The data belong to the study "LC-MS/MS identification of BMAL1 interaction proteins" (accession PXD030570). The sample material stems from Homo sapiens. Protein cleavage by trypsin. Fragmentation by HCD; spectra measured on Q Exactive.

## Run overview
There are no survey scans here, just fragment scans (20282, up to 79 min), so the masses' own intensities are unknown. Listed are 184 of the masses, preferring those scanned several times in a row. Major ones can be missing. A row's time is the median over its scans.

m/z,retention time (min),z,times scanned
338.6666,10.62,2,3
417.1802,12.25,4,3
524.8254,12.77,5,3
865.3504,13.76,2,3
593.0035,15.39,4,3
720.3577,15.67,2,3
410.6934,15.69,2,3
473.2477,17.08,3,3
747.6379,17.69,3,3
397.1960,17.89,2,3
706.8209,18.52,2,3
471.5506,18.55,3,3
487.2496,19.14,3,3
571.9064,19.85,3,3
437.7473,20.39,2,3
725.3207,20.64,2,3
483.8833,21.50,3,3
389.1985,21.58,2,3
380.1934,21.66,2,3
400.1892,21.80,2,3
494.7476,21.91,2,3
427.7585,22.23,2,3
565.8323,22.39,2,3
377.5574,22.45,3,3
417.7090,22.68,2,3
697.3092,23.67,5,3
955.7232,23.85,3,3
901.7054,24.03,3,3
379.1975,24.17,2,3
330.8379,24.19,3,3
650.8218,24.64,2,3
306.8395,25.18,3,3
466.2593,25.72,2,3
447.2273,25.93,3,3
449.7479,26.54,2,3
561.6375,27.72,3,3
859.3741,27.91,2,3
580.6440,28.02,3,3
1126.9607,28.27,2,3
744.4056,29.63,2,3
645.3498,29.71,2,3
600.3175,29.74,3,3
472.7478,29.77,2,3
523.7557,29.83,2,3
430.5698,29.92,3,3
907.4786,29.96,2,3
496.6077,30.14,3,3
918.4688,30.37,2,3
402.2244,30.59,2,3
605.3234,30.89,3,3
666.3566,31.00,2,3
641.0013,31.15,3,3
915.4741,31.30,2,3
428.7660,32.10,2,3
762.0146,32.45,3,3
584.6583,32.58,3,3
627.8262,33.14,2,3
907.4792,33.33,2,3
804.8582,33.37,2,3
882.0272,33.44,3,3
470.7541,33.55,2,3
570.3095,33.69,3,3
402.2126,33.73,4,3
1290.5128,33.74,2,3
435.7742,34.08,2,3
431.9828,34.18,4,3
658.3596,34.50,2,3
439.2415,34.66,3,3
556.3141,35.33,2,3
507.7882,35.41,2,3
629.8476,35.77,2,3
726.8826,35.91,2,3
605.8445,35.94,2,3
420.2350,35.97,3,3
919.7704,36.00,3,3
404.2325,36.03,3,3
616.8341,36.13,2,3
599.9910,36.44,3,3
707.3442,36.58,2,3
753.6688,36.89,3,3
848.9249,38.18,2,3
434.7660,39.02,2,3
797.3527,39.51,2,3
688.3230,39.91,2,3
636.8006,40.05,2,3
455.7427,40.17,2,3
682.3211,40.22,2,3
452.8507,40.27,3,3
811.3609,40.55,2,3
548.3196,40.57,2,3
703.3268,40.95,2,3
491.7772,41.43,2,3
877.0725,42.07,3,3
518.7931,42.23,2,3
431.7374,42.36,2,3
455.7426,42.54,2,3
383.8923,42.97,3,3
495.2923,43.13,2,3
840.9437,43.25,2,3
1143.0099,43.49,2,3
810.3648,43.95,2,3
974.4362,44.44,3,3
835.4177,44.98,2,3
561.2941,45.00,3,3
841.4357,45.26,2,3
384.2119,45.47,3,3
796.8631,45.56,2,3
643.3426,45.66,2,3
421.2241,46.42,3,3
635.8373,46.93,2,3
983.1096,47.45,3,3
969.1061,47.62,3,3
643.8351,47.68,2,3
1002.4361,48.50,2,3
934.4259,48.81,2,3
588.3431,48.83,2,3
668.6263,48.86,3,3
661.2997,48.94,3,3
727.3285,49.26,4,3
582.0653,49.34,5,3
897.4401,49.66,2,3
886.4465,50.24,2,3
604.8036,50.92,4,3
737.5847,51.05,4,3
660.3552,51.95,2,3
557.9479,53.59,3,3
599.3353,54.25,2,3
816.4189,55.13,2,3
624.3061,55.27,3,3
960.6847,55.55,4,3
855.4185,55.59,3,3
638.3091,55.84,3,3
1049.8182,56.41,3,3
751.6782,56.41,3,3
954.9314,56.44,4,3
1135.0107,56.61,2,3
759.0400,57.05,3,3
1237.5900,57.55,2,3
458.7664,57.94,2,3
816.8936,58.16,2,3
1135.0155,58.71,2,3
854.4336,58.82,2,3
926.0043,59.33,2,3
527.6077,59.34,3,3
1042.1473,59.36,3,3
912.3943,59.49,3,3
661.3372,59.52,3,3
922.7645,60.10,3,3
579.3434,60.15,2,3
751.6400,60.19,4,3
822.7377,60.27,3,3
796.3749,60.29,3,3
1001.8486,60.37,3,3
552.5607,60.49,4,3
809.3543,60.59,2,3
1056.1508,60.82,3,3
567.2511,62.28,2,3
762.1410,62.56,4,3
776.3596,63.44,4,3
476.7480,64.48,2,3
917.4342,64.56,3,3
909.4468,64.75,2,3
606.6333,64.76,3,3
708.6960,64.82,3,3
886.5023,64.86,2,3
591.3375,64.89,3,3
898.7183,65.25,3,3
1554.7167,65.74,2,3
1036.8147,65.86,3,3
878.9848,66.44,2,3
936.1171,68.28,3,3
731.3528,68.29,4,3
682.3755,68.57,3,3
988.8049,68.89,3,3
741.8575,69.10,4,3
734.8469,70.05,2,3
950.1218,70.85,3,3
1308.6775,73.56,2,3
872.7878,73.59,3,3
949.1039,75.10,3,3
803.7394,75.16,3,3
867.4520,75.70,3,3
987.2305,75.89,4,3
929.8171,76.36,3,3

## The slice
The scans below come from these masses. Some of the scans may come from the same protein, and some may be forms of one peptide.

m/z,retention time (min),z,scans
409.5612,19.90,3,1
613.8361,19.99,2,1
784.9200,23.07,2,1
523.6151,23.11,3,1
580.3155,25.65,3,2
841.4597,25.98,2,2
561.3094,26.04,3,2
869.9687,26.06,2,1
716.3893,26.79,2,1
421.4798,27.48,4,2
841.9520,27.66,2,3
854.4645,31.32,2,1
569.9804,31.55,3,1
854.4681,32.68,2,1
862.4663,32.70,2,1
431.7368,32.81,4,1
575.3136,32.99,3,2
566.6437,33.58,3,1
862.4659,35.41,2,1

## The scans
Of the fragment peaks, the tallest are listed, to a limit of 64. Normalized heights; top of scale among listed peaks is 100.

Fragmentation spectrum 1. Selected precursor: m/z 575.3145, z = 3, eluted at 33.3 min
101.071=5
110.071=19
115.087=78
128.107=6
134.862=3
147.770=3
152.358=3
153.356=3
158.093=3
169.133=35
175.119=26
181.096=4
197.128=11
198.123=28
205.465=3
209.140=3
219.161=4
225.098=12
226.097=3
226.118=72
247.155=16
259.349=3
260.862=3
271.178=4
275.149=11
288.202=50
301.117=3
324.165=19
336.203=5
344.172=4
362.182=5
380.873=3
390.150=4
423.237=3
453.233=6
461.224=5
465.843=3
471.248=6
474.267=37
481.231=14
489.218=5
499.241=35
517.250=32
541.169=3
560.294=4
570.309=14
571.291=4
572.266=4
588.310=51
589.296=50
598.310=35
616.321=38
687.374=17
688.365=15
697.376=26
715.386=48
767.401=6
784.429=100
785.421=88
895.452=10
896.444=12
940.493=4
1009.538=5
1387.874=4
Potential peptides:
* (ac)-LHSHVVPQPVNGEIR 0.90
From: Basic helix-loop-helix ARNT-like protein 1 (BMAL1, O00327)
Annotated peaks: y7 784.429, int(PQ) 226.118, y5 588.310, y2 288.202, b6 715.386, b5 616.321, y4 474.267, int(VP-CO) 169.133, b5-H2O 598.310, b4-H2O 499.241, b4 517.250, int(PQ-CO) 198.123, b6-H2O 697.376, y1 175.119, int(SHV) 324.165, imm H 110.071, y6 687.374, int(HS) 225.098, int(VP) 197.128, b2-H2O 275.149, y8-NH3 895.452, y7-NH3 767.401, a1 128.107, y9 1009.538, imm Q 101.071, b3-H2O 362.182, int(HSHV) 461.224, int(HVV) 336.203, b10-NH3++ 560.294, b8 940.493, y2-NH3 271.178, int(SHVV) 423.237, y1-NH3 158.093

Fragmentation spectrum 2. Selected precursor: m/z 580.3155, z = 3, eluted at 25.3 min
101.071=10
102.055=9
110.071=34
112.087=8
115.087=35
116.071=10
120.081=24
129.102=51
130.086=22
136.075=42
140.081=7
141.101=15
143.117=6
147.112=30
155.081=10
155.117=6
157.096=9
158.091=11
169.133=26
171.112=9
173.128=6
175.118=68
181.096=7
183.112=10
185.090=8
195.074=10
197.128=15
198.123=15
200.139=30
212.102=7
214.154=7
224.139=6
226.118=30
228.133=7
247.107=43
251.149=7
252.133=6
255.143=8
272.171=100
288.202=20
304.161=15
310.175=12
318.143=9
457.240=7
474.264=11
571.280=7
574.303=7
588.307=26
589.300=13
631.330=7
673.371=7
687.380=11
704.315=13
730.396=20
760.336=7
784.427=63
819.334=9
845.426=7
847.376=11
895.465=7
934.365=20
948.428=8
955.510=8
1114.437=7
Against scan 1, the neutral mass is about 15.00 Da heavier. Shared peaks include scan 1's y1, y2, y4, y5, y6 and y7. Moved by the same mass: scan 1's b5 to 631.330, b6 to 730.396, b8 to 955.510.
Potential peptides:
* LHSH(cam)VVPQPVNGEIR 0.55
* (cam)-LHSHVVPQPVNGEIR 0.10
Localization is not certain.
From: Basic helix-loop-helix ARNT-like protein 1 (BMAL1, O00327), if the peptide is right
Annotated peaks under the best match: y1 175.118, y7 784.427, imm H 110.071, y5 588.307, b6 730.396, y2 288.202, y4 474.264, y1-NH3 158.091, y6 687.380, imm Q 101.071, imm E 102.055, imm R-NH3 112.087, b8 955.510, b2 251.149, y4-NH3 457.240, y8-NH3 895.465, y5-NH3 571.280, b5 631.330

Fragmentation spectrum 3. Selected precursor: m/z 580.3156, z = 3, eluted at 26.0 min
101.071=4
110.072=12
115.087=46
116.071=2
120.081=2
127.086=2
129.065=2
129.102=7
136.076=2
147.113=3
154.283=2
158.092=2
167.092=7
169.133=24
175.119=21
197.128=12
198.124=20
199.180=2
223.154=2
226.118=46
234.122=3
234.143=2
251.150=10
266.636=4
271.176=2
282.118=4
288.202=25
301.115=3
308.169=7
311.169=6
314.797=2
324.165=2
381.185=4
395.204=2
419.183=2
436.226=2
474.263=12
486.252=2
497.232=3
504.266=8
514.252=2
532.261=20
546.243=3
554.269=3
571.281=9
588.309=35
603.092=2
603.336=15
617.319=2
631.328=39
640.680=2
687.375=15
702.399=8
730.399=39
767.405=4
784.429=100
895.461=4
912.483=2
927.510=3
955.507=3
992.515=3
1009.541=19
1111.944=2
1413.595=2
Against scan 1, this peptide measures about 15.00 Da heavier. Recurring here: that scan's y1, y2, y4, y5, y6, y7 and y9. Shifted by that mass: scan 1's b4 to 532.261, b5 to 631.328, b6 to 730.399, b8 to 955.507.
Potential peptides:
* (cam)-LHSHVVPQPVNGEIR 0.65
From: Basic helix-loop-helix ARNT-like protein 1 (BMAL1, O00327), if the peptide is right
Annotated peaks: y7 784.429, int(PQ) 226.118, b6 730.399, b5 631.328, y5 588.309, y2 288.202, int(VP-CO) 169.133, y1 175.119, int(PQ-CO) 198.124, b4 532.261, y9 1009.541, y6 687.375, a5 603.336, y4 474.263, imm H 110.072, int(VP) 197.128, y5-NH3 571.281, a6 702.399, a4 504.266, b2 308.169, int(PVN) 311.169, y7-NH3 767.405, y8-NH3 895.461, imm Q 101.071, b4++ 266.636, a8 927.510, b8 955.507, int(NGE) 301.115, y9-NH3 992.515, int(PVNGE) 497.232, y8 912.483, b4-H2O 514.252, y1-NH3 158.092, int(SHV) 324.165, b3 395.204, y2-NH3 271.176

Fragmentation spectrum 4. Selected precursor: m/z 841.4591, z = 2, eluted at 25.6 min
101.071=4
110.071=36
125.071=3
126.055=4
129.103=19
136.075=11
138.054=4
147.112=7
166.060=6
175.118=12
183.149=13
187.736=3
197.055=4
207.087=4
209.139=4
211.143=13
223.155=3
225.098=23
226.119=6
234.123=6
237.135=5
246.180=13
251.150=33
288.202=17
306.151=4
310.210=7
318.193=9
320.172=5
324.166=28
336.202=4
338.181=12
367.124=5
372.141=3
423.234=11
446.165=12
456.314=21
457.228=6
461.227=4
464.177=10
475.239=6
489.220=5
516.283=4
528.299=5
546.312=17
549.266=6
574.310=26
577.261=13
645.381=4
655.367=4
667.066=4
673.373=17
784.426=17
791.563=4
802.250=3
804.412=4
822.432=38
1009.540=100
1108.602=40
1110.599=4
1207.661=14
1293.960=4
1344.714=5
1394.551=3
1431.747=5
Relative to scan 1, this peptide measures about 42.02 Da lighter. The peaks in common include that scan's y1, y2, y7 and y9. Shifted by that mass: that scan's b4 to 475.239, b5 to 574.310, b6 to 673.373.
Potential peptides:
* LHSHVVPQPVNGEIR 0.99
From: Basic helix-loop-helix ARNT-like protein 1 (BMAL1, O00327)
Annotated peaks: y9 1009.540, y10 1108.602, imm H 110.071, b2 251.150, int(SHV) 324.166, b5 574.310, int(HS) 225.098, y2 288.202, b6 673.373, a5 546.312, y7 784.426, y11 1207.661, b3 338.181, y1 175.118, int(SHVV) 423.234, b4-H2O 457.228, int(PQ) 226.119, b4 475.239, b3-H2O 320.172, y13 1431.747, int(HV) 237.135, imm Q 101.071, b6-H2O 655.367, int(HSHV) 461.227, int(HV-CO) 209.139, a6 645.381, int(HVV) 336.202, int(HS-H2O) 207.087, a2 223.155

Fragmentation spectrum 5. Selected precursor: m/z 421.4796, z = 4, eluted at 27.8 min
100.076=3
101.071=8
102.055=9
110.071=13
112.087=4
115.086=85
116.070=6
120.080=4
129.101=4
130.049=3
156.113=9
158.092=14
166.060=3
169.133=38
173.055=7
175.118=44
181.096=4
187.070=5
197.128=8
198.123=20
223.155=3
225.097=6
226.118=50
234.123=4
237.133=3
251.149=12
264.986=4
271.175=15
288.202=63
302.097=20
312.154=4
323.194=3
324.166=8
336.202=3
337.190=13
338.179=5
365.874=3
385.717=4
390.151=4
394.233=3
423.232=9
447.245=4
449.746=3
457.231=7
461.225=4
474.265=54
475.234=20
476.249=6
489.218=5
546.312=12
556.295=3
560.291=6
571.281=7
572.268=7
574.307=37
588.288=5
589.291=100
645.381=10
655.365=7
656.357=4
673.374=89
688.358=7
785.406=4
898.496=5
Relative to scan 4, this peptide measures about 0.99 Da heavier. Shared peaks include that scan's b2, b3, b4, b5, b6, y1 and y2. Shifted by that mass: that scan's y7 to 785.406.
Potential peptides:
* LHSHVVPQPVN(deam)GEIR 0.99
From: Basic helix-loop-helix ARNT-like protein 1 (BMAL1, O00327)
Annotated peaks: y5 589.291, b6 673.374, y2 288.202, y4 474.265, int(PQ) 226.118, y1 175.118, int(VP-CO) 169.133, b5 574.307, int(PQ-CO) 198.123, b4 475.234, int(N(deam)GE) 302.097, y2-NH3 271.175, y1-NH3 158.092, b6++ 337.190, imm H 110.071, b2 251.149, a5 546.312, a6 645.381, int(SHVV) 423.232, imm E 102.055, int(SHV) 324.166, imm Q 101.071, int(VP) 197.128, b4-H2O 457.231, b6-H2O 655.365, y6 688.358, y5-H2O 571.281, int(N(deam)G) 173.055, y5-NH3 572.268, int(HS) 225.097, int(GE) 187.070, b3 338.179, a4 447.245, y7 785.406, int(PVN(deam)) 312.154, imm R-NH3 112.087, int(HSHV) 461.225, b7++ 385.717, int(HVV) 336.202, int(HV) 237.133, a2 223.155, b5-H2O 556.295, b8++ 449.746

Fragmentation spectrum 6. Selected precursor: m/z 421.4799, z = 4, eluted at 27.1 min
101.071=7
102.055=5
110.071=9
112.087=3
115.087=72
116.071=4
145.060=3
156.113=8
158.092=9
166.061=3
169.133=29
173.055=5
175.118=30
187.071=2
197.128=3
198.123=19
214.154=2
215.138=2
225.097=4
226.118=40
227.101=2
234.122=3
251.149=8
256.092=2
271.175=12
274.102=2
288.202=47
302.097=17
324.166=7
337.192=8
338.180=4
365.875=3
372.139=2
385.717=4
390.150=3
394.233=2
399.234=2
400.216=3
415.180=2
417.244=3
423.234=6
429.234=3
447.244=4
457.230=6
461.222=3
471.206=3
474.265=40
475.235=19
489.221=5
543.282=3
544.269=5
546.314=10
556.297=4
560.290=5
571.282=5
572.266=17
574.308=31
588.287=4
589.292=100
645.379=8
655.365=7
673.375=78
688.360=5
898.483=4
The same precursor as scan 5. Recurring here: that scan's b6, b6++, b7++, y1, y2, y4, y5 and y6.
Potential peptides:
* LHSHVVPQPVN(deam)GEIR 0.99
From: Basic helix-loop-helix ARNT-like protein 1 (BMAL1, O00327)
Annotated peaks: y5 589.292, b6 673.375, y2 288.202, y4 474.265, int(PQ) 226.118, b5 574.308, y1 175.118, int(VP-CO) 169.133, b4 475.235, int(PQ-CO) 198.123, int(N(deam)GE) 302.097, y5-NH3 572.266, y2-NH3 271.175, a5 546.314, imm H 110.071, y1-NH3 158.092, b2 251.149, b6++ 337.192, a6 645.379, b6-H2O 655.365, imm Q 101.071, int(SHV) 324.166, b4-H2O 457.230, int(SHVV) 423.234, y6 688.360, int(N(deam)G) 173.055, imm E 102.055, y5-H2O 571.282, int(HS) 225.097, a4 447.244, b7++ 385.717, b3 338.180, b5-H2O 556.297, b8 898.483, int(VP) 197.128, int(N(deam)G-CO) 145.060, y3 417.244, imm R-NH3 112.087, int(HSHV) 461.222, y3-NH3 400.216, int(GE) 187.071, y3-H2O 399.234, int(N(deam)GEI) 415.180

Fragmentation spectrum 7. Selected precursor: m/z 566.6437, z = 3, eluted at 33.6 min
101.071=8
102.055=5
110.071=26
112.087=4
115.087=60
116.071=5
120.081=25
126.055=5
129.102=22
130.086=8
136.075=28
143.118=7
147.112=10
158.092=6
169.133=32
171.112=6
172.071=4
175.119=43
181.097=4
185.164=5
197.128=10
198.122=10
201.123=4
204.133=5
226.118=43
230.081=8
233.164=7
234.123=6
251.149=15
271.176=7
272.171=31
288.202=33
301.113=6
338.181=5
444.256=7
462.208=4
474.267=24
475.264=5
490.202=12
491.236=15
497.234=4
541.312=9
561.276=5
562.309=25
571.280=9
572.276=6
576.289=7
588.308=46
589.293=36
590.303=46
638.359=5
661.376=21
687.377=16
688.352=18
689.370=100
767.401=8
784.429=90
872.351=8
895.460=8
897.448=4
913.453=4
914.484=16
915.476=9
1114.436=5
Against scan 4, this peptide measures about 16.01 Da heavier. Recurring here: that scan's b2, b3, y1, y2 and y7. Shifted by that mass: that scan's b4 to 491.236, b5 to 590.303, b6 to 689.370.
Potential peptides:
* LHSH(ox)VVPQPVNGEIR 0.90
From: Basic helix-loop-helix ARNT-like protein 1 (BMAL1, O00327)
Annotated peaks: b6 689.370, y7 784.429, y5 588.308, b5 590.303, int(PQ) 226.118, y1 175.119, y2 288.202, int(VP-CO) 169.133, imm H 110.071, a5 562.309, y4 474.267, a6 661.376, b8 914.484, y6 687.377, b4 491.236, b2 251.149, int(PQ-CO) 198.122, int(VP) 197.128, y5-NH3 571.280, imm Q 101.071, y8-NH3 895.460, y7-NH3 767.401, y2-NH3 271.176, int(NGE) 301.113, y1-NH3 158.092, b3 338.181, imm E 102.055, imm R-NH3 112.087, int(NG) 172.071, int(PVNGE) 497.234, b8-NH3 897.448

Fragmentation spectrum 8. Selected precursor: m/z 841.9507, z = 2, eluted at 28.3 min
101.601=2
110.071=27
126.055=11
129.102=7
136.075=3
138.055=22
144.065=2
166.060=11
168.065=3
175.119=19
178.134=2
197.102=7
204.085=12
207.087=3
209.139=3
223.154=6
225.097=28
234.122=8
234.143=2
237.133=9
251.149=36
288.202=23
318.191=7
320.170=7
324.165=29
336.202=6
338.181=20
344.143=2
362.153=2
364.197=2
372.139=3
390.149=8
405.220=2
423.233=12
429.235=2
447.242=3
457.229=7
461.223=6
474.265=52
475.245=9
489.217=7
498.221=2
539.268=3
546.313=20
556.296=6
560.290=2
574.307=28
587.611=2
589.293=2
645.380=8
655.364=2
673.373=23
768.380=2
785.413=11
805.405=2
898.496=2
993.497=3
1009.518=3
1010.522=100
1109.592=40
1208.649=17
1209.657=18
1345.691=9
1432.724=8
Same neutral mass as scan 5, at another charge. Recurring here: scan 5's b4, b5, b6, y1, y2, y4, y5 and y7.
Potential peptides:
* LHSHVVPQPVN(deam)GEIR 0.99
From: Basic helix-loop-helix ARNT-like protein 1 (BMAL1, O00327)
Annotated peaks: y9 1010.522, y4 474.265, y10 1109.592, b2 251.149, int(SHV) 324.165, b5 574.307, int(HS) 225.097, imm H 110.071, y2 288.202, b6 673.373, a5 546.313, b3 338.181, y1 175.119, y11 iso1 1209.657, y11 1208.649, int(SHVV) 423.233, y7 785.413, b4 475.245, int(HV) 237.133, a6 645.380, b4-H2O 457.229, int(HS-CO) 197.102, b3-H2O 320.170, int(HSHV) 461.223, a2 223.154, int(HVV) 336.202, b5-H2O 556.296, a4 447.242, int(HV-CO) 209.139, int(HS-H2O) 207.087, y9-NH3 993.497, b6-H2O 655.364, y5 589.293, int(HSH) 362.153, y7-NH3 768.380, int(HSH-H2O) 344.143, int(PVN(deam)GE) 498.221

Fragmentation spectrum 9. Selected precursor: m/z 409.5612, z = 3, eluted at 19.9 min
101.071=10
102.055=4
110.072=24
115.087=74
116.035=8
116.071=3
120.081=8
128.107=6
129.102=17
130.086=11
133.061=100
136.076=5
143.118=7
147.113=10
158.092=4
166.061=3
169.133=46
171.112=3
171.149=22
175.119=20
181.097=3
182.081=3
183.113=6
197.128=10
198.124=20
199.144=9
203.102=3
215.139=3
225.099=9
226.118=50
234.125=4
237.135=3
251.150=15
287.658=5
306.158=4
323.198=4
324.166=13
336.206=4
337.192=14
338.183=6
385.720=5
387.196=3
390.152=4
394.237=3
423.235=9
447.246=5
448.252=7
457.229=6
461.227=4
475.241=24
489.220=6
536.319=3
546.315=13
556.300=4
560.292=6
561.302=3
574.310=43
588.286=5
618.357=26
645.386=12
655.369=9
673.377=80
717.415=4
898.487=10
Against scan 4, the neutral mass is about 455.24 Da lighter. The peaks in common include scan 4's b2, b3, b4, b5 and b6.
Potential peptides:
* LHSHVVPQPVN 0.99
From: Basic helix-loop-helix ARNT-like protein 1 (BMAL1, O00327)
Annotated peaks: y1 133.061, b6 673.377, int(PQ) 226.118, int(VP-CO) 169.133, b5 574.310, b4 475.241, imm H 110.072, int(VV-CO) 171.149, int(PQ-CO) 198.124, b2 251.150, b6++ 337.192, a5 546.315, int(SHV) 324.166, a6 645.386, b8 898.487, imm Q 101.071, int(VP) 197.128, int(SHVV) 423.235, b6-H2O 655.369, int(VV) 199.144, int(HS) 225.099, y1-NH3 116.035, b4-H2O 457.229, b3 338.183, b5++ 287.658, a4 447.246, b7++ 385.720, b5-H2O 556.300, int(HSHV) 461.227, int(HVV) 336.206, int(SHV-H2O) 306.158, int(HV) 237.135

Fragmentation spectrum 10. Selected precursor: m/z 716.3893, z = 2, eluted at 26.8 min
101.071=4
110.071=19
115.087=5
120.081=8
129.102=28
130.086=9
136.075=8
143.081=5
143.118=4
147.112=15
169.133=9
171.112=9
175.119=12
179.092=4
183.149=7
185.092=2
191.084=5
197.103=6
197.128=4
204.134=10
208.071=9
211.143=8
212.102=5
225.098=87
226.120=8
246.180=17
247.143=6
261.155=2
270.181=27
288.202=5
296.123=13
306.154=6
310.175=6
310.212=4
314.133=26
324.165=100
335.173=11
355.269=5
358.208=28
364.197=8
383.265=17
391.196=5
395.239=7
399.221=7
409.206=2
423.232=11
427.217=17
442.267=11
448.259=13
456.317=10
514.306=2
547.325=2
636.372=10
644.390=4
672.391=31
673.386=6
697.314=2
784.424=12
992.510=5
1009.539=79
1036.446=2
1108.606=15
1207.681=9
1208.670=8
Relative to scan 4, this peptide measures about 250.14 Da lighter. Shared peaks include scan 4's y1, y2, y7, y9, y10 and y11. Shifted by that mass: scan 4's b4 to 225.098 (b2 here), b5 to 324.165 (b3 here), b6 to 423.232 (b4 here).
Potential peptides:
* SHVVPQPVNGEIR 0.99
From: Basic helix-loop-helix ARNT-like protein 1 (BMAL1, O00327)
Annotated peaks: b3 324.165, b2 225.098, y9 1009.539, imm H 110.071, y10 1108.606, y1 175.119, y7 784.424, b4 423.232, int(VP-CO) 169.133, y11 1207.681, int(PQ) 226.120, b7-H2O++ 364.197, a4 395.239, b3-H2O 306.154, a2 197.103, y2 288.202, y9-NH3 992.510, int(VP) 197.128, imm Q 101.071

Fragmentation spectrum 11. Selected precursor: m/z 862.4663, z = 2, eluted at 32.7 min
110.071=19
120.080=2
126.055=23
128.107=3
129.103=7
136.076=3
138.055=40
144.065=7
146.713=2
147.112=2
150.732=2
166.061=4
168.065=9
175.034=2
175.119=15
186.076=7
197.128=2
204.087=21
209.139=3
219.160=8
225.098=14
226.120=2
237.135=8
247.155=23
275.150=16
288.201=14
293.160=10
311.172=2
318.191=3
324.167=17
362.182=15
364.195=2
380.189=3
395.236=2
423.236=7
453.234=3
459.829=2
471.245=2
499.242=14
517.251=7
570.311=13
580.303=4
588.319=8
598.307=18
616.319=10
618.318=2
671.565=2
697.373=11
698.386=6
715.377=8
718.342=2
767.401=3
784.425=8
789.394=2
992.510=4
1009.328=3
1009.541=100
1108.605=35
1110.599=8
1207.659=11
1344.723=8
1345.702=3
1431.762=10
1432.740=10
Same neutral mass as scan 1, at another charge. Recurring here: scan 1's b4, b5, b6, y1, y2, y5, y7 and y9.
Potential peptides:
* (ac)-LHSHVVPQPVNGEIR 0.80
From: Basic helix-loop-helix ARNT-like protein 1 (BMAL1, O00327), if the peptide is right
Annotated peaks: y9 1009.541, y10 1108.605, imm H 110.071, b5-H2O 598.307, int(SHV) 324.167, b2-H2O 275.150, b3-H2O 362.182, y1 175.119, int(HS) 225.098, b4-H2O 499.242, y2 288.201, y5-H2O 570.311, b6-H2O 697.373, y11 1207.659, b5 616.319, y13 1431.762, b2 293.160, y7 784.425, b6 715.377, int(HV) 237.135, y12 1344.723, y5 588.319, b4 517.251, y9-NH3 992.510, y7-NH3 767.401, int(HV-CO) 209.139, a1 128.107, b3 380.189, int(PQ) 226.120, int(PVN) 311.172, int(VP) 197.128

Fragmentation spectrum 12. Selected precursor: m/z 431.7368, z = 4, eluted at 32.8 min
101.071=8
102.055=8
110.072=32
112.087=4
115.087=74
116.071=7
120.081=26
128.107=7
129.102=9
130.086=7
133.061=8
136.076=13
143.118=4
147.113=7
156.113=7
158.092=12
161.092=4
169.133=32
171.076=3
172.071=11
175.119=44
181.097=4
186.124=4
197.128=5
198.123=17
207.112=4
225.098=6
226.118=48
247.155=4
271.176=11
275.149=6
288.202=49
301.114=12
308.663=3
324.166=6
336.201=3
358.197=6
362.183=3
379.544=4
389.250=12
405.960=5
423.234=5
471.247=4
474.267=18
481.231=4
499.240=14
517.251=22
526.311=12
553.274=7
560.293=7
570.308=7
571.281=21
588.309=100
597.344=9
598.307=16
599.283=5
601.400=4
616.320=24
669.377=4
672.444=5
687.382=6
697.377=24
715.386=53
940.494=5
The same neutral mass as scan 1, in a different charge state. The peaks in common include that scan's b5, b6, b8, y1, y2, y4, y5 and y6.
Potential peptides:
* (ac)-LHSHVVPQPVNGEIR 0.90
From: Basic helix-loop-helix ARNT-like protein 1 (BMAL1, O00327)
Annotated peaks: y5 588.309, b6 715.386, y2 288.202, int(PQ) 226.118, y1 175.119, imm H 110.072, int(VP-CO) 169.133, b6-H2O 697.377, b5 616.320, b4 517.251, y5-NH3 571.281, y4 474.267, int(PQ-CO) 198.123, b5-H2O 598.307, b4-H2O 499.240, y1-NH3 158.092, int(NGE) 301.114, y2-NH3 271.176, int(NG) 172.071, imm E 102.055, imm Q 101.071, a1 128.107, b2-H2O 275.149, y6 687.382, int(SHV) 324.166, b6++ 358.197, int(HS) 225.098, int(VP) 197.128, int(SHVV) 423.234, b8 940.494, b10+++ 379.544, imm R-NH3 112.087, b5++ 308.663, b3-H2O 362.183, int(HVV) 336.201

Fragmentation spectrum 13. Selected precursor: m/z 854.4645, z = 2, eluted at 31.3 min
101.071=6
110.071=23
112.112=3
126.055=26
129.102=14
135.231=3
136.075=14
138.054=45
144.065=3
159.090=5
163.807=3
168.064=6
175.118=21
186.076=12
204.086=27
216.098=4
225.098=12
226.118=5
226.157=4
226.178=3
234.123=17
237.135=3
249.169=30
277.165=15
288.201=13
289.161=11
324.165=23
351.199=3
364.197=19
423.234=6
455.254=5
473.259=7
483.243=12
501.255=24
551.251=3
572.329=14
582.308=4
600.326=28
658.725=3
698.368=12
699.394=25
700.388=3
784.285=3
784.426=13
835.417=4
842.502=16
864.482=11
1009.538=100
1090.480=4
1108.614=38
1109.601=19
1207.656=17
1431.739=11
Compared with scan 4, the neutral mass is about 26.01 Da heavier. Shared peaks include that scan's y1, y2, y7, y9 and y10. Shifted by that mass: scan 4's b2 to 277.165, b3 to 364.197, b4 to 501.255, b5 to 600.326, b6 to 699.394.
Potential peptides:
* (+26)-LHSHVVPQPVNGEIR 0.85
From: Basic helix-loop-helix ARNT-like protein 1 (BMAL1, O00327)
Annotated peaks: y9 1009.538, y10 1108.614, a2 249.169, b5 600.326, b6 699.394, b4 501.255, int(SHV) 324.165, imm H 110.071, y1 175.118, b3 364.197, b2 277.165, a5 572.329, y2 288.201, y7 784.426, int(HS) 225.098, b4-H2O 483.243, a4 473.259, int(SHVV) 423.234, imm Q 101.071, int(PQ) 226.118, b5-H2O 582.308, a1 112.112, int(HV) 237.135

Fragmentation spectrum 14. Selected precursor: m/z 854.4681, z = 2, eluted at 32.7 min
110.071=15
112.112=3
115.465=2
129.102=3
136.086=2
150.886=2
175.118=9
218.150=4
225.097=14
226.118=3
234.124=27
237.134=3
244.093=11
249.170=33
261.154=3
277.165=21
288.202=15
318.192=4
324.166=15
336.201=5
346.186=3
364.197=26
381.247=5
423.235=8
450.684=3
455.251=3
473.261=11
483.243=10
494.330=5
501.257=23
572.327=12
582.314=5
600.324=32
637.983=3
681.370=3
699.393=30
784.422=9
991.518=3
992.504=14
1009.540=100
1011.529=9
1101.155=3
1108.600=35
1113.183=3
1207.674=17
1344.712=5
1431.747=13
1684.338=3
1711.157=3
Same precursor as scan 13. The peaks in common include that scan's b4, b5, b6, y1, y2, y7, y9 and y10.
Potential peptides:
* (+26)-LHSHVVPQPVNGEIR 0.85
From: Basic helix-loop-helix ARNT-like protein 1 (BMAL1, O00327)
Annotated peaks: y9 1009.540, y10 1108.600, a2 249.170, b5 600.324, b6 699.393, b3 364.197, b4 501.257, b2 277.165, y11 1207.674, int(SHV) 324.166, imm H 110.071, y2 288.202, y9-NH3 992.504, int(HS) 225.097, y13 1431.747, a5 572.327, a4 473.261, b4-H2O 483.243, y1 175.118, y7 784.422, int(SHVV) 423.235, a3 336.201, b5-H2O 582.314, b6-H2O 681.370, b3-H2O 346.186, int(PQ) 226.118, y9-H2O 991.518, int(HV) 237.134, a1 112.112

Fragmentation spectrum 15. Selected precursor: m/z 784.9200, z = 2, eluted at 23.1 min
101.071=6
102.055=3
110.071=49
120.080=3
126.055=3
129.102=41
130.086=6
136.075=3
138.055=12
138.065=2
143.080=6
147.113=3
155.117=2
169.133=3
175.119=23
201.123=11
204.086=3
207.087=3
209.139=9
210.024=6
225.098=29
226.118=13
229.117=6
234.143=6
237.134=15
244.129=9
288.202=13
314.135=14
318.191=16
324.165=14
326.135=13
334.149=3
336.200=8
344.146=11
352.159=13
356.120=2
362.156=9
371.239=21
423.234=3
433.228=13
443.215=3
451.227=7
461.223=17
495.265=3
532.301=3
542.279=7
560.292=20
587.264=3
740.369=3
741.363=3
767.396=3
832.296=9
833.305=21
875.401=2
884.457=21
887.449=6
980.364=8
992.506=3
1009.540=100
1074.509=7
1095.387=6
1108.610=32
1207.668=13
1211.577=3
Against scan 4, the neutral mass is about 113.08 Da lighter. Shared peaks include scan 4's y1, y2, y9, y10 and y11. Shifted by that mass: scan 4's b3 to 225.098 (b2 here), b4 to 362.156 (b3 here), b5 to 461.223 (b4 here), b6 to 560.292 (b5 here).
Potential peptides:
* HSHVVPQPVNGEIR 0.90
From: Basic helix-loop-helix ARNT-like protein 1 (BMAL1, O00327)
Annotated peaks: y9 1009.540, imm H 110.071, y10 1108.610, b2 225.098, y1 175.119, b5 560.292, b4 461.223, int(HV) 237.134, int(SHV) 324.165, int(PQ) 226.118, a4 433.228, y2 288.202, y11 1207.668, b3-H2O 344.146, int(HV-CO) 209.139, b3 362.156, int(HVV) 336.200, b5-H2O 542.279, imm Q 101.071, y9-NH3 992.506, int(SHVV) 423.234, b7-H2O 767.396, b2-H2O 207.087, imm E 102.055, b4-H2O 443.215, a5 532.301

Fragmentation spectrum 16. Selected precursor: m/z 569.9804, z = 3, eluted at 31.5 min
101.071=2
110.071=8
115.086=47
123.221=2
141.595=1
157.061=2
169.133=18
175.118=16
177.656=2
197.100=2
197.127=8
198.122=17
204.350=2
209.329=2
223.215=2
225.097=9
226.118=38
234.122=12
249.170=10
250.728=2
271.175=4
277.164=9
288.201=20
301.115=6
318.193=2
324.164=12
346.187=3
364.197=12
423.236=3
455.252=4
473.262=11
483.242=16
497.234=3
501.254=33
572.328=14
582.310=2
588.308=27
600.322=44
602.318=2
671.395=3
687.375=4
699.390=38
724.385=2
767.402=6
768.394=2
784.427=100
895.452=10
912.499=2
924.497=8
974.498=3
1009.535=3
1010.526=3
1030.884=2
The same neutral mass as scan 14, at another charge. Shared peaks include that scan's b3, b4, b5, b6, y1, y2, y7 and y9.
Potential peptides:
* (+26)-LHSHVVPQPVNGEIR 0.90
From: Basic helix-loop-helix ARNT-like protein 1 (BMAL1, O00327)
Annotated peaks: y7 784.427, b5 600.322, b6 699.390, int(PQ) 226.118, b4 501.254, y5 588.308, y2 288.201, int(VP-CO) 169.133, int(PQ-CO) 198.122, b4-H2O 483.242, y1 175.118, a5 572.328, b3 364.197, int(SHV) 324.164, a4 473.262, a2 249.170, y8-NH3 895.452, int(HS) 225.097, b2 277.164, b8 924.497, imm H 110.071, int(VP) 197.127, b14++ 767.402, int(NGE) 301.115, y2-NH3 271.175, y6 687.375, a6 671.395, int(SHVV) 423.236, y9 1009.535, int(PVNGE) 497.234, b3-H2O 346.187, imm Q 101.071, b5-H2O 582.310, int(HS-CO) 197.100

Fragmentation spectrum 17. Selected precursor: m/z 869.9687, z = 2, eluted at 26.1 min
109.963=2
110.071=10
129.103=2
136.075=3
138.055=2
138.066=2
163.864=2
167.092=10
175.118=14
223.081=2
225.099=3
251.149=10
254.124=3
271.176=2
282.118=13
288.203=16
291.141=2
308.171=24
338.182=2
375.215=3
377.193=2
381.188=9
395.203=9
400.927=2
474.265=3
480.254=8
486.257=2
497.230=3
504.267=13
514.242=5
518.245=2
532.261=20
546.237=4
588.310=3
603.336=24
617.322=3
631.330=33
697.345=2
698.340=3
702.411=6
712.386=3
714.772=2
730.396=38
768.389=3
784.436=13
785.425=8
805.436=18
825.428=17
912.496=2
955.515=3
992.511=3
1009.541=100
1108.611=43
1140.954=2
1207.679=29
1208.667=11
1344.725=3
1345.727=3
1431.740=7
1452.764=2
Compared with scan 4, the neutral mass is about 57.02 Da heavier. Recurring here: that scan's y1, y2, y7, y9, y10 and y11. Moved by the same mass: scan 4's b2 to 308.171, b3 to 395.203, b4 to 532.261, b5 to 631.330, b6 to 730.396.
Potential peptides:
* (cam)-LHSHVVPQPVNGEIR 0.60
* LH(cam)SHVVPQPVNGEIR 0.10
Localization is not certain.
From: Basic helix-loop-helix ARNT-like protein 1 (BMAL1, O00327), if the peptide is right
Annotated peaks under the best match: y9 1009.541, y10 1108.611, b6 730.396, b5 631.330, y11 1207.679, b2 308.171, a5 603.336, b4 532.261, y2 288.203, y1 175.118, y7 784.436, a4 504.267, imm H 110.071, b3 395.203, y12 iso1 1345.727, y12 1344.725, b8 955.515, b6-H2O 712.386, y4 474.265, y9-NH3 992.511, y5 588.310, int(HS) 225.099, y8 912.496, b3-H2O 377.193, y2-NH3 271.176

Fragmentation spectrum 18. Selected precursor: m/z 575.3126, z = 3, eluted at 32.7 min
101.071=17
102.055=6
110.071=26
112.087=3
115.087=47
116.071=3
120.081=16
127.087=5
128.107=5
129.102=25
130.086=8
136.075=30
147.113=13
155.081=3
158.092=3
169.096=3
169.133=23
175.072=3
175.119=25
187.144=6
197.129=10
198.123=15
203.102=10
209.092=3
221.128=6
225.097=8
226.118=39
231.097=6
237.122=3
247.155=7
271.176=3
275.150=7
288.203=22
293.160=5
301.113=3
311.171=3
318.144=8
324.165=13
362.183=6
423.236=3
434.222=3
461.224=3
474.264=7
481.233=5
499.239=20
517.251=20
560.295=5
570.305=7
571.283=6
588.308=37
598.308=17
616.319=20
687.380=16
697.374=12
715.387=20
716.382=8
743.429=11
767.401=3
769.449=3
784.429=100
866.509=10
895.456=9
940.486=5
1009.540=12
The same neutral mass as scan 12, at another charge and at about the same time. The peaks in common include scan 12's b4, b5, b6, y1, y2, y4, y5 and y6.
Potential peptides:
* (ac)-LHSHVVPQPVNGEIR 0.90
From: Basic helix-loop-helix ARNT-like protein 1 (BMAL1, O00327)
Annotated peaks: y7 784.429, int(PQ) 226.118, y5 588.308, imm H 110.071, y1 175.119, int(VP-CO) 169.133, y2 288.203, b4 517.251, b6 715.387, b4-H2O 499.239, b5 616.319, imm Q 101.071, b5-H2O 598.308, y6 687.380, int(PQ-CO) 198.123, int(SHV) 324.165, b6-H2O 697.374, y9 1009.540, int(VP) 197.129, y8-NH3 895.456, y13++ 716.382, int(HS) 225.097, y4 474.264, b2-H2O 275.150, b3-H2O 362.183, y5-NH3 571.283, imm E 102.055, a1 128.107, b2 293.160, b10-NH3++ 560.295, y1-NH3 158.092, int(HSHV) 461.224, int(PVN) 311.171, int(SHVV) 423.236, imm R-NH3 112.087, int(NGE) 301.113, y2-NH3 271.176, y7-NH3 767.401

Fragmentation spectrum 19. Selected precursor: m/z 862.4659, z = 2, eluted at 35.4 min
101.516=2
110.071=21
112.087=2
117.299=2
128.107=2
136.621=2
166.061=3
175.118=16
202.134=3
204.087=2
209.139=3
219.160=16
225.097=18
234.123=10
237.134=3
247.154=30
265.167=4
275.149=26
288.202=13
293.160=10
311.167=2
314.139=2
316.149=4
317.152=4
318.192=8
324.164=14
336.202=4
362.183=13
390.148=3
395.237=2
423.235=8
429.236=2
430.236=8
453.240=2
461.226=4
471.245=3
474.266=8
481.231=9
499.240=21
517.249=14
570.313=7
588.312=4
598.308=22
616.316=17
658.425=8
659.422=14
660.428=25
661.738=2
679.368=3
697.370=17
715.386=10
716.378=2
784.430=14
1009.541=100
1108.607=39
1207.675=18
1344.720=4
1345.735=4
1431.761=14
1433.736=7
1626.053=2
The same neutral mass as scan 12, at another charge, but 3 min later. Recurring here: that scan's b4, b5, b6, y1, y2, y4 and y5.
Potential peptides:
* (ac)-LHSHVVPQPVNGEIR 0.80
From: Basic helix-loop-helix ARNT-like protein 1 (BMAL1, O00327), if the peptide is right
Annotated peaks: y9 1009.541, y10 1108.607, b2-H2O 275.149, b5-H2O 598.308, b4-H2O 499.240, imm H 110.071, y11 1207.675, int(HS) 225.097, b6-H2O 697.370, b5 616.316, y1 175.118, y13 1431.761, int(SHV) 324.164, b4 517.249, y7 784.430, b3-H2O 362.183, y2 288.202, b2 293.160, b6 715.386, y4 474.266, int(SHVV) 423.235, int(HVV) 336.202, y12 iso1 1345.735, y12 1344.720, y5 588.312, a2 265.167, int(HSHV) 461.226, int(HV) 237.134, int(HV-CO) 209.139, y13++ 716.378, int(PVN) 311.167, a1 128.107, imm R-NH3 112.087

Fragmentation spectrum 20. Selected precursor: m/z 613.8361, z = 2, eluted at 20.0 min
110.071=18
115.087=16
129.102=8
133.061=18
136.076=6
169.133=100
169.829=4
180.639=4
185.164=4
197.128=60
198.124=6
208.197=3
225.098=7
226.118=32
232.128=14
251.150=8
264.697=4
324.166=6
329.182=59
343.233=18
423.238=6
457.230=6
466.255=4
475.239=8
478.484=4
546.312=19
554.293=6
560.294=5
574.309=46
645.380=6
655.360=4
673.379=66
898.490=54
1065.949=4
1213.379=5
Same neutral mass as scan 9, in a different charge state and at about the same time. The peaks in common include that scan's b2, b4, b5, b6, b8 and y1.
Potential peptides:
* LHSHVVPQPVN 0.99
From: Basic helix-loop-helix ARNT-like protein 1 (BMAL1, O00327)
Annotated peaks: int(VP-CO) 169.133, b6 673.379, int(VP) 197.128, y3 329.182, b8 898.490, b5 574.309, int(PQ) 226.118, a5 546.312, imm H 110.071, y1 133.061, y2 232.128, b2 251.150, b4 475.239, int(HS) 225.098, int(SHVV) 423.238, int(SHV) 324.166, a6 645.380, b4-H2O 457.230, y5 554.293, int(PQ-CO) 198.124

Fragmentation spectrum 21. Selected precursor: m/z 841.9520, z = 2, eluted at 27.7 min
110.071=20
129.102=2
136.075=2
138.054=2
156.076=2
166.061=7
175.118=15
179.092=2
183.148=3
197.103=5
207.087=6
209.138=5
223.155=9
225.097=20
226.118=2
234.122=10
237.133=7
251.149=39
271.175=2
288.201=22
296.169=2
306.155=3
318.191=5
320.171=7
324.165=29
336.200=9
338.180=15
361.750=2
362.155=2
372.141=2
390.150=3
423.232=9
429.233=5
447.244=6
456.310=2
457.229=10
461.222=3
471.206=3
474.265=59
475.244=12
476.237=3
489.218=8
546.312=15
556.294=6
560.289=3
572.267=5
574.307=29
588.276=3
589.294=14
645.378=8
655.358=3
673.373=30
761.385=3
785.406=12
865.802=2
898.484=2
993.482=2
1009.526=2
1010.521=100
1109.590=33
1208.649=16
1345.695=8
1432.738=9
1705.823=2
The same neutral mass as scan 5, at another charge and at about the same time. Recurring here: scan 5's b3, b5, b6, y1, y2, y4, y5 and y7.
Potential peptides:
* LHSHVVPQPVN(deam)GEIR 0.99
From: Basic helix-loop-helix ARNT-like protein 1 (BMAL1, O00327)
Annotated peaks: y9 1010.521, y4 474.265, b2 251.149, y10 1109.590, b6 673.373, int(SHV) 324.165, b5 574.307, y2 288.201, imm H 110.071, int(HS) 225.097, y11 1208.649, a5 546.312, y1 175.118, b3 338.180, y5 589.294, y7 785.406, b4-H2O 457.229, y13 1432.738, int(SHVV) 423.232, a2 223.155, int(HVV) 336.200, a6 645.378, int(HV) 237.133, b3-H2O 320.171, b5-H2O 556.294, int(HS-H2O) 207.087, int(HV-CO) 209.138, int(HS-CO) 197.103, y5-NH3 572.267, int(SHV-H2O) 306.155, int(HSHV) 461.222, b6-H2O 655.358, int(PQ) 226.118, int(HSH) 362.155, b8 898.484, y2-NH3 271.175

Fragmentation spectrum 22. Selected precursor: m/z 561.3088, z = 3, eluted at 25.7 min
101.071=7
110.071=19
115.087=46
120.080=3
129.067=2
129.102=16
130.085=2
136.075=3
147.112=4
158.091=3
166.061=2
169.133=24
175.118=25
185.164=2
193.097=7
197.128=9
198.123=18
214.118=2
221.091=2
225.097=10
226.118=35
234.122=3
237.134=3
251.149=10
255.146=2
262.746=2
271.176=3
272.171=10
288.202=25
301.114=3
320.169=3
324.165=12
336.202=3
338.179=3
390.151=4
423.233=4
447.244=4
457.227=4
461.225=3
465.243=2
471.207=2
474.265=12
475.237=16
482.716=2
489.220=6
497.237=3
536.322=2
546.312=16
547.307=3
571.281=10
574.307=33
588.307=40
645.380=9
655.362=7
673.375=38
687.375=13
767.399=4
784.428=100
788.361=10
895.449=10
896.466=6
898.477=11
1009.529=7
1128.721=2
Same neutral mass as scan 4, at another charge and at about the same time. Shared peaks include that scan's b3, b4, b5, b6, y1, y2, y7 and y9.
Potential peptides:
* LHSHVVPQPVNGEIR 0.99
From: Basic helix-loop-helix ARNT-like protein 1 (BMAL1, O00327)
Annotated peaks: y7 784.428, y5 588.307, b6 673.375, int(PQ) 226.118, b5 574.307, y2 288.202, y1 175.118, int(VP-CO) 169.133, imm H 110.071, int(PQ-CO) 198.123, b4 475.237, a5 546.312, y6 687.375, y4 474.265, int(SHV) 324.165, b8 898.477, y5-NH3 571.281, int(HS) 225.097, b2 251.149, int(VP) 197.128, a6 645.380, imm Q 101.071, y9 1009.529, b6-H2O 655.362, int(SHVV) 423.233, y7-NH3 767.399, b4-H2O 457.227, a4 447.244, int(HVV) 336.202, y2-NH3 271.176, int(NGE) 301.114, b3-H2O 320.169, int(PVNGE) 497.237, y1-NH3 158.091, int(HV) 237.134, int(HSHV) 461.225, b3 338.179, int(VN) 214.118

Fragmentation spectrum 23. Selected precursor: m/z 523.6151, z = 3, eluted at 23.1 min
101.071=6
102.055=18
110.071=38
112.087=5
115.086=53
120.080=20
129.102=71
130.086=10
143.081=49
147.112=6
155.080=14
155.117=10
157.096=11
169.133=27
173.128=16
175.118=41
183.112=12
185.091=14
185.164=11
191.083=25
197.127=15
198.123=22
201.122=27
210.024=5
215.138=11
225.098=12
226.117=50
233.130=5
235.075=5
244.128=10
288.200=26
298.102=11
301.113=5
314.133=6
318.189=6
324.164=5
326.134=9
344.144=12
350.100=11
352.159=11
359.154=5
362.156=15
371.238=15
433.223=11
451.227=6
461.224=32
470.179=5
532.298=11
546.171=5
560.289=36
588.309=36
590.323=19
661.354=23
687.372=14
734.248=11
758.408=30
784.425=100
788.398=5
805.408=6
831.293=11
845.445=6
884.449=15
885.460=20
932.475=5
The same neutral mass as scan 15, in a different charge state and at about the same time. The peaks in common include that scan's b2, b3, b4, b5, y1 and y2.
Potential peptides:
* HSHVVPQPVNGEIR 0.99
From: Basic helix-loop-helix ARNT-like protein 1 (BMAL1, O00327)
Annotated peaks: y7 784.425, y1 175.118, imm H 110.071, b5 560.289, y5 588.309, b4 461.224, y2 288.200, imm E 102.055, b3 362.156, y6 687.372, b2 225.098, b3-H2O 344.144, b8-NH3++ 433.223, a5 532.298, imm Q 101.071, int(SHV) 324.164, int(NGE) 301.113, imm R-NH3 112.087

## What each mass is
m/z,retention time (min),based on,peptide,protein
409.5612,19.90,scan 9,LHSHVVPQPVN,BMAL1
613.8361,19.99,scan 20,LHSHVVPQPVN,BMAL1
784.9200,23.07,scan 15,HSHVVPQPVNGEIR,BMAL1
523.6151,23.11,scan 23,HSHVVPQPVNGEIR,BMAL1
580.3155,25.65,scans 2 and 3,(cam)-LHSHVVPQPVNGEIR (uncertain),"BMAL1, if the peptide is right"
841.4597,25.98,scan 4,LHSHVVPQPVNGEIR,BMAL1
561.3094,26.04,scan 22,LHSHVVPQPVNGEIR,BMAL1
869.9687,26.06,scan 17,(cam)-LHSHVVPQPVNGEIR (uncertain),"BMAL1, if the peptide is right"
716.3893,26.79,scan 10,SHVVPQPVNGEIR,BMAL1
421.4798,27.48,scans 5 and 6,LHSHVVPQPVN(deam)GEIR,BMAL1
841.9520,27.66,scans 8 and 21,LHSHVVPQPVN(deam)GEIR,BMAL1
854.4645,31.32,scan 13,(+26)-LHSHVVPQPVNGEIR,BMAL1
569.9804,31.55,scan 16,(+26)-LHSHVVPQPVNGEIR,BMAL1
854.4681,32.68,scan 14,(+26)-LHSHVVPQPVNGEIR,BMAL1
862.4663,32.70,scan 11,(ac)-LHSHVVPQPVNGEIR (uncertain),"BMAL1, if the peptide is right"
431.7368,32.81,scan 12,(ac)-LHSHVVPQPVNGEIR,BMAL1
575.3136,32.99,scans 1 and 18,(ac)-LHSHVVPQPVNGEIR,BMAL1
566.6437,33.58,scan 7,LHSH(ox)VVPQPVNGEIR,BMAL1
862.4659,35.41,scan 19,(ac)-LHSHVVPQPVNGEIR (uncertain),"BMAL1, if the peptide is right"

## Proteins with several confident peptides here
- Scans 1, 4, 5, 6, 7, 8, 9, 10, 12, 13, 14, 15, 16, 18, 20, 21, 22 and 23: 4 peptides of Basic helix-loop-helix ARNT-like protein 1 (BMAL1, O00327). These scans cover residues 320-334 of its 626 residues. Scans 2, 3, 11, 17 and 19 may belong here too.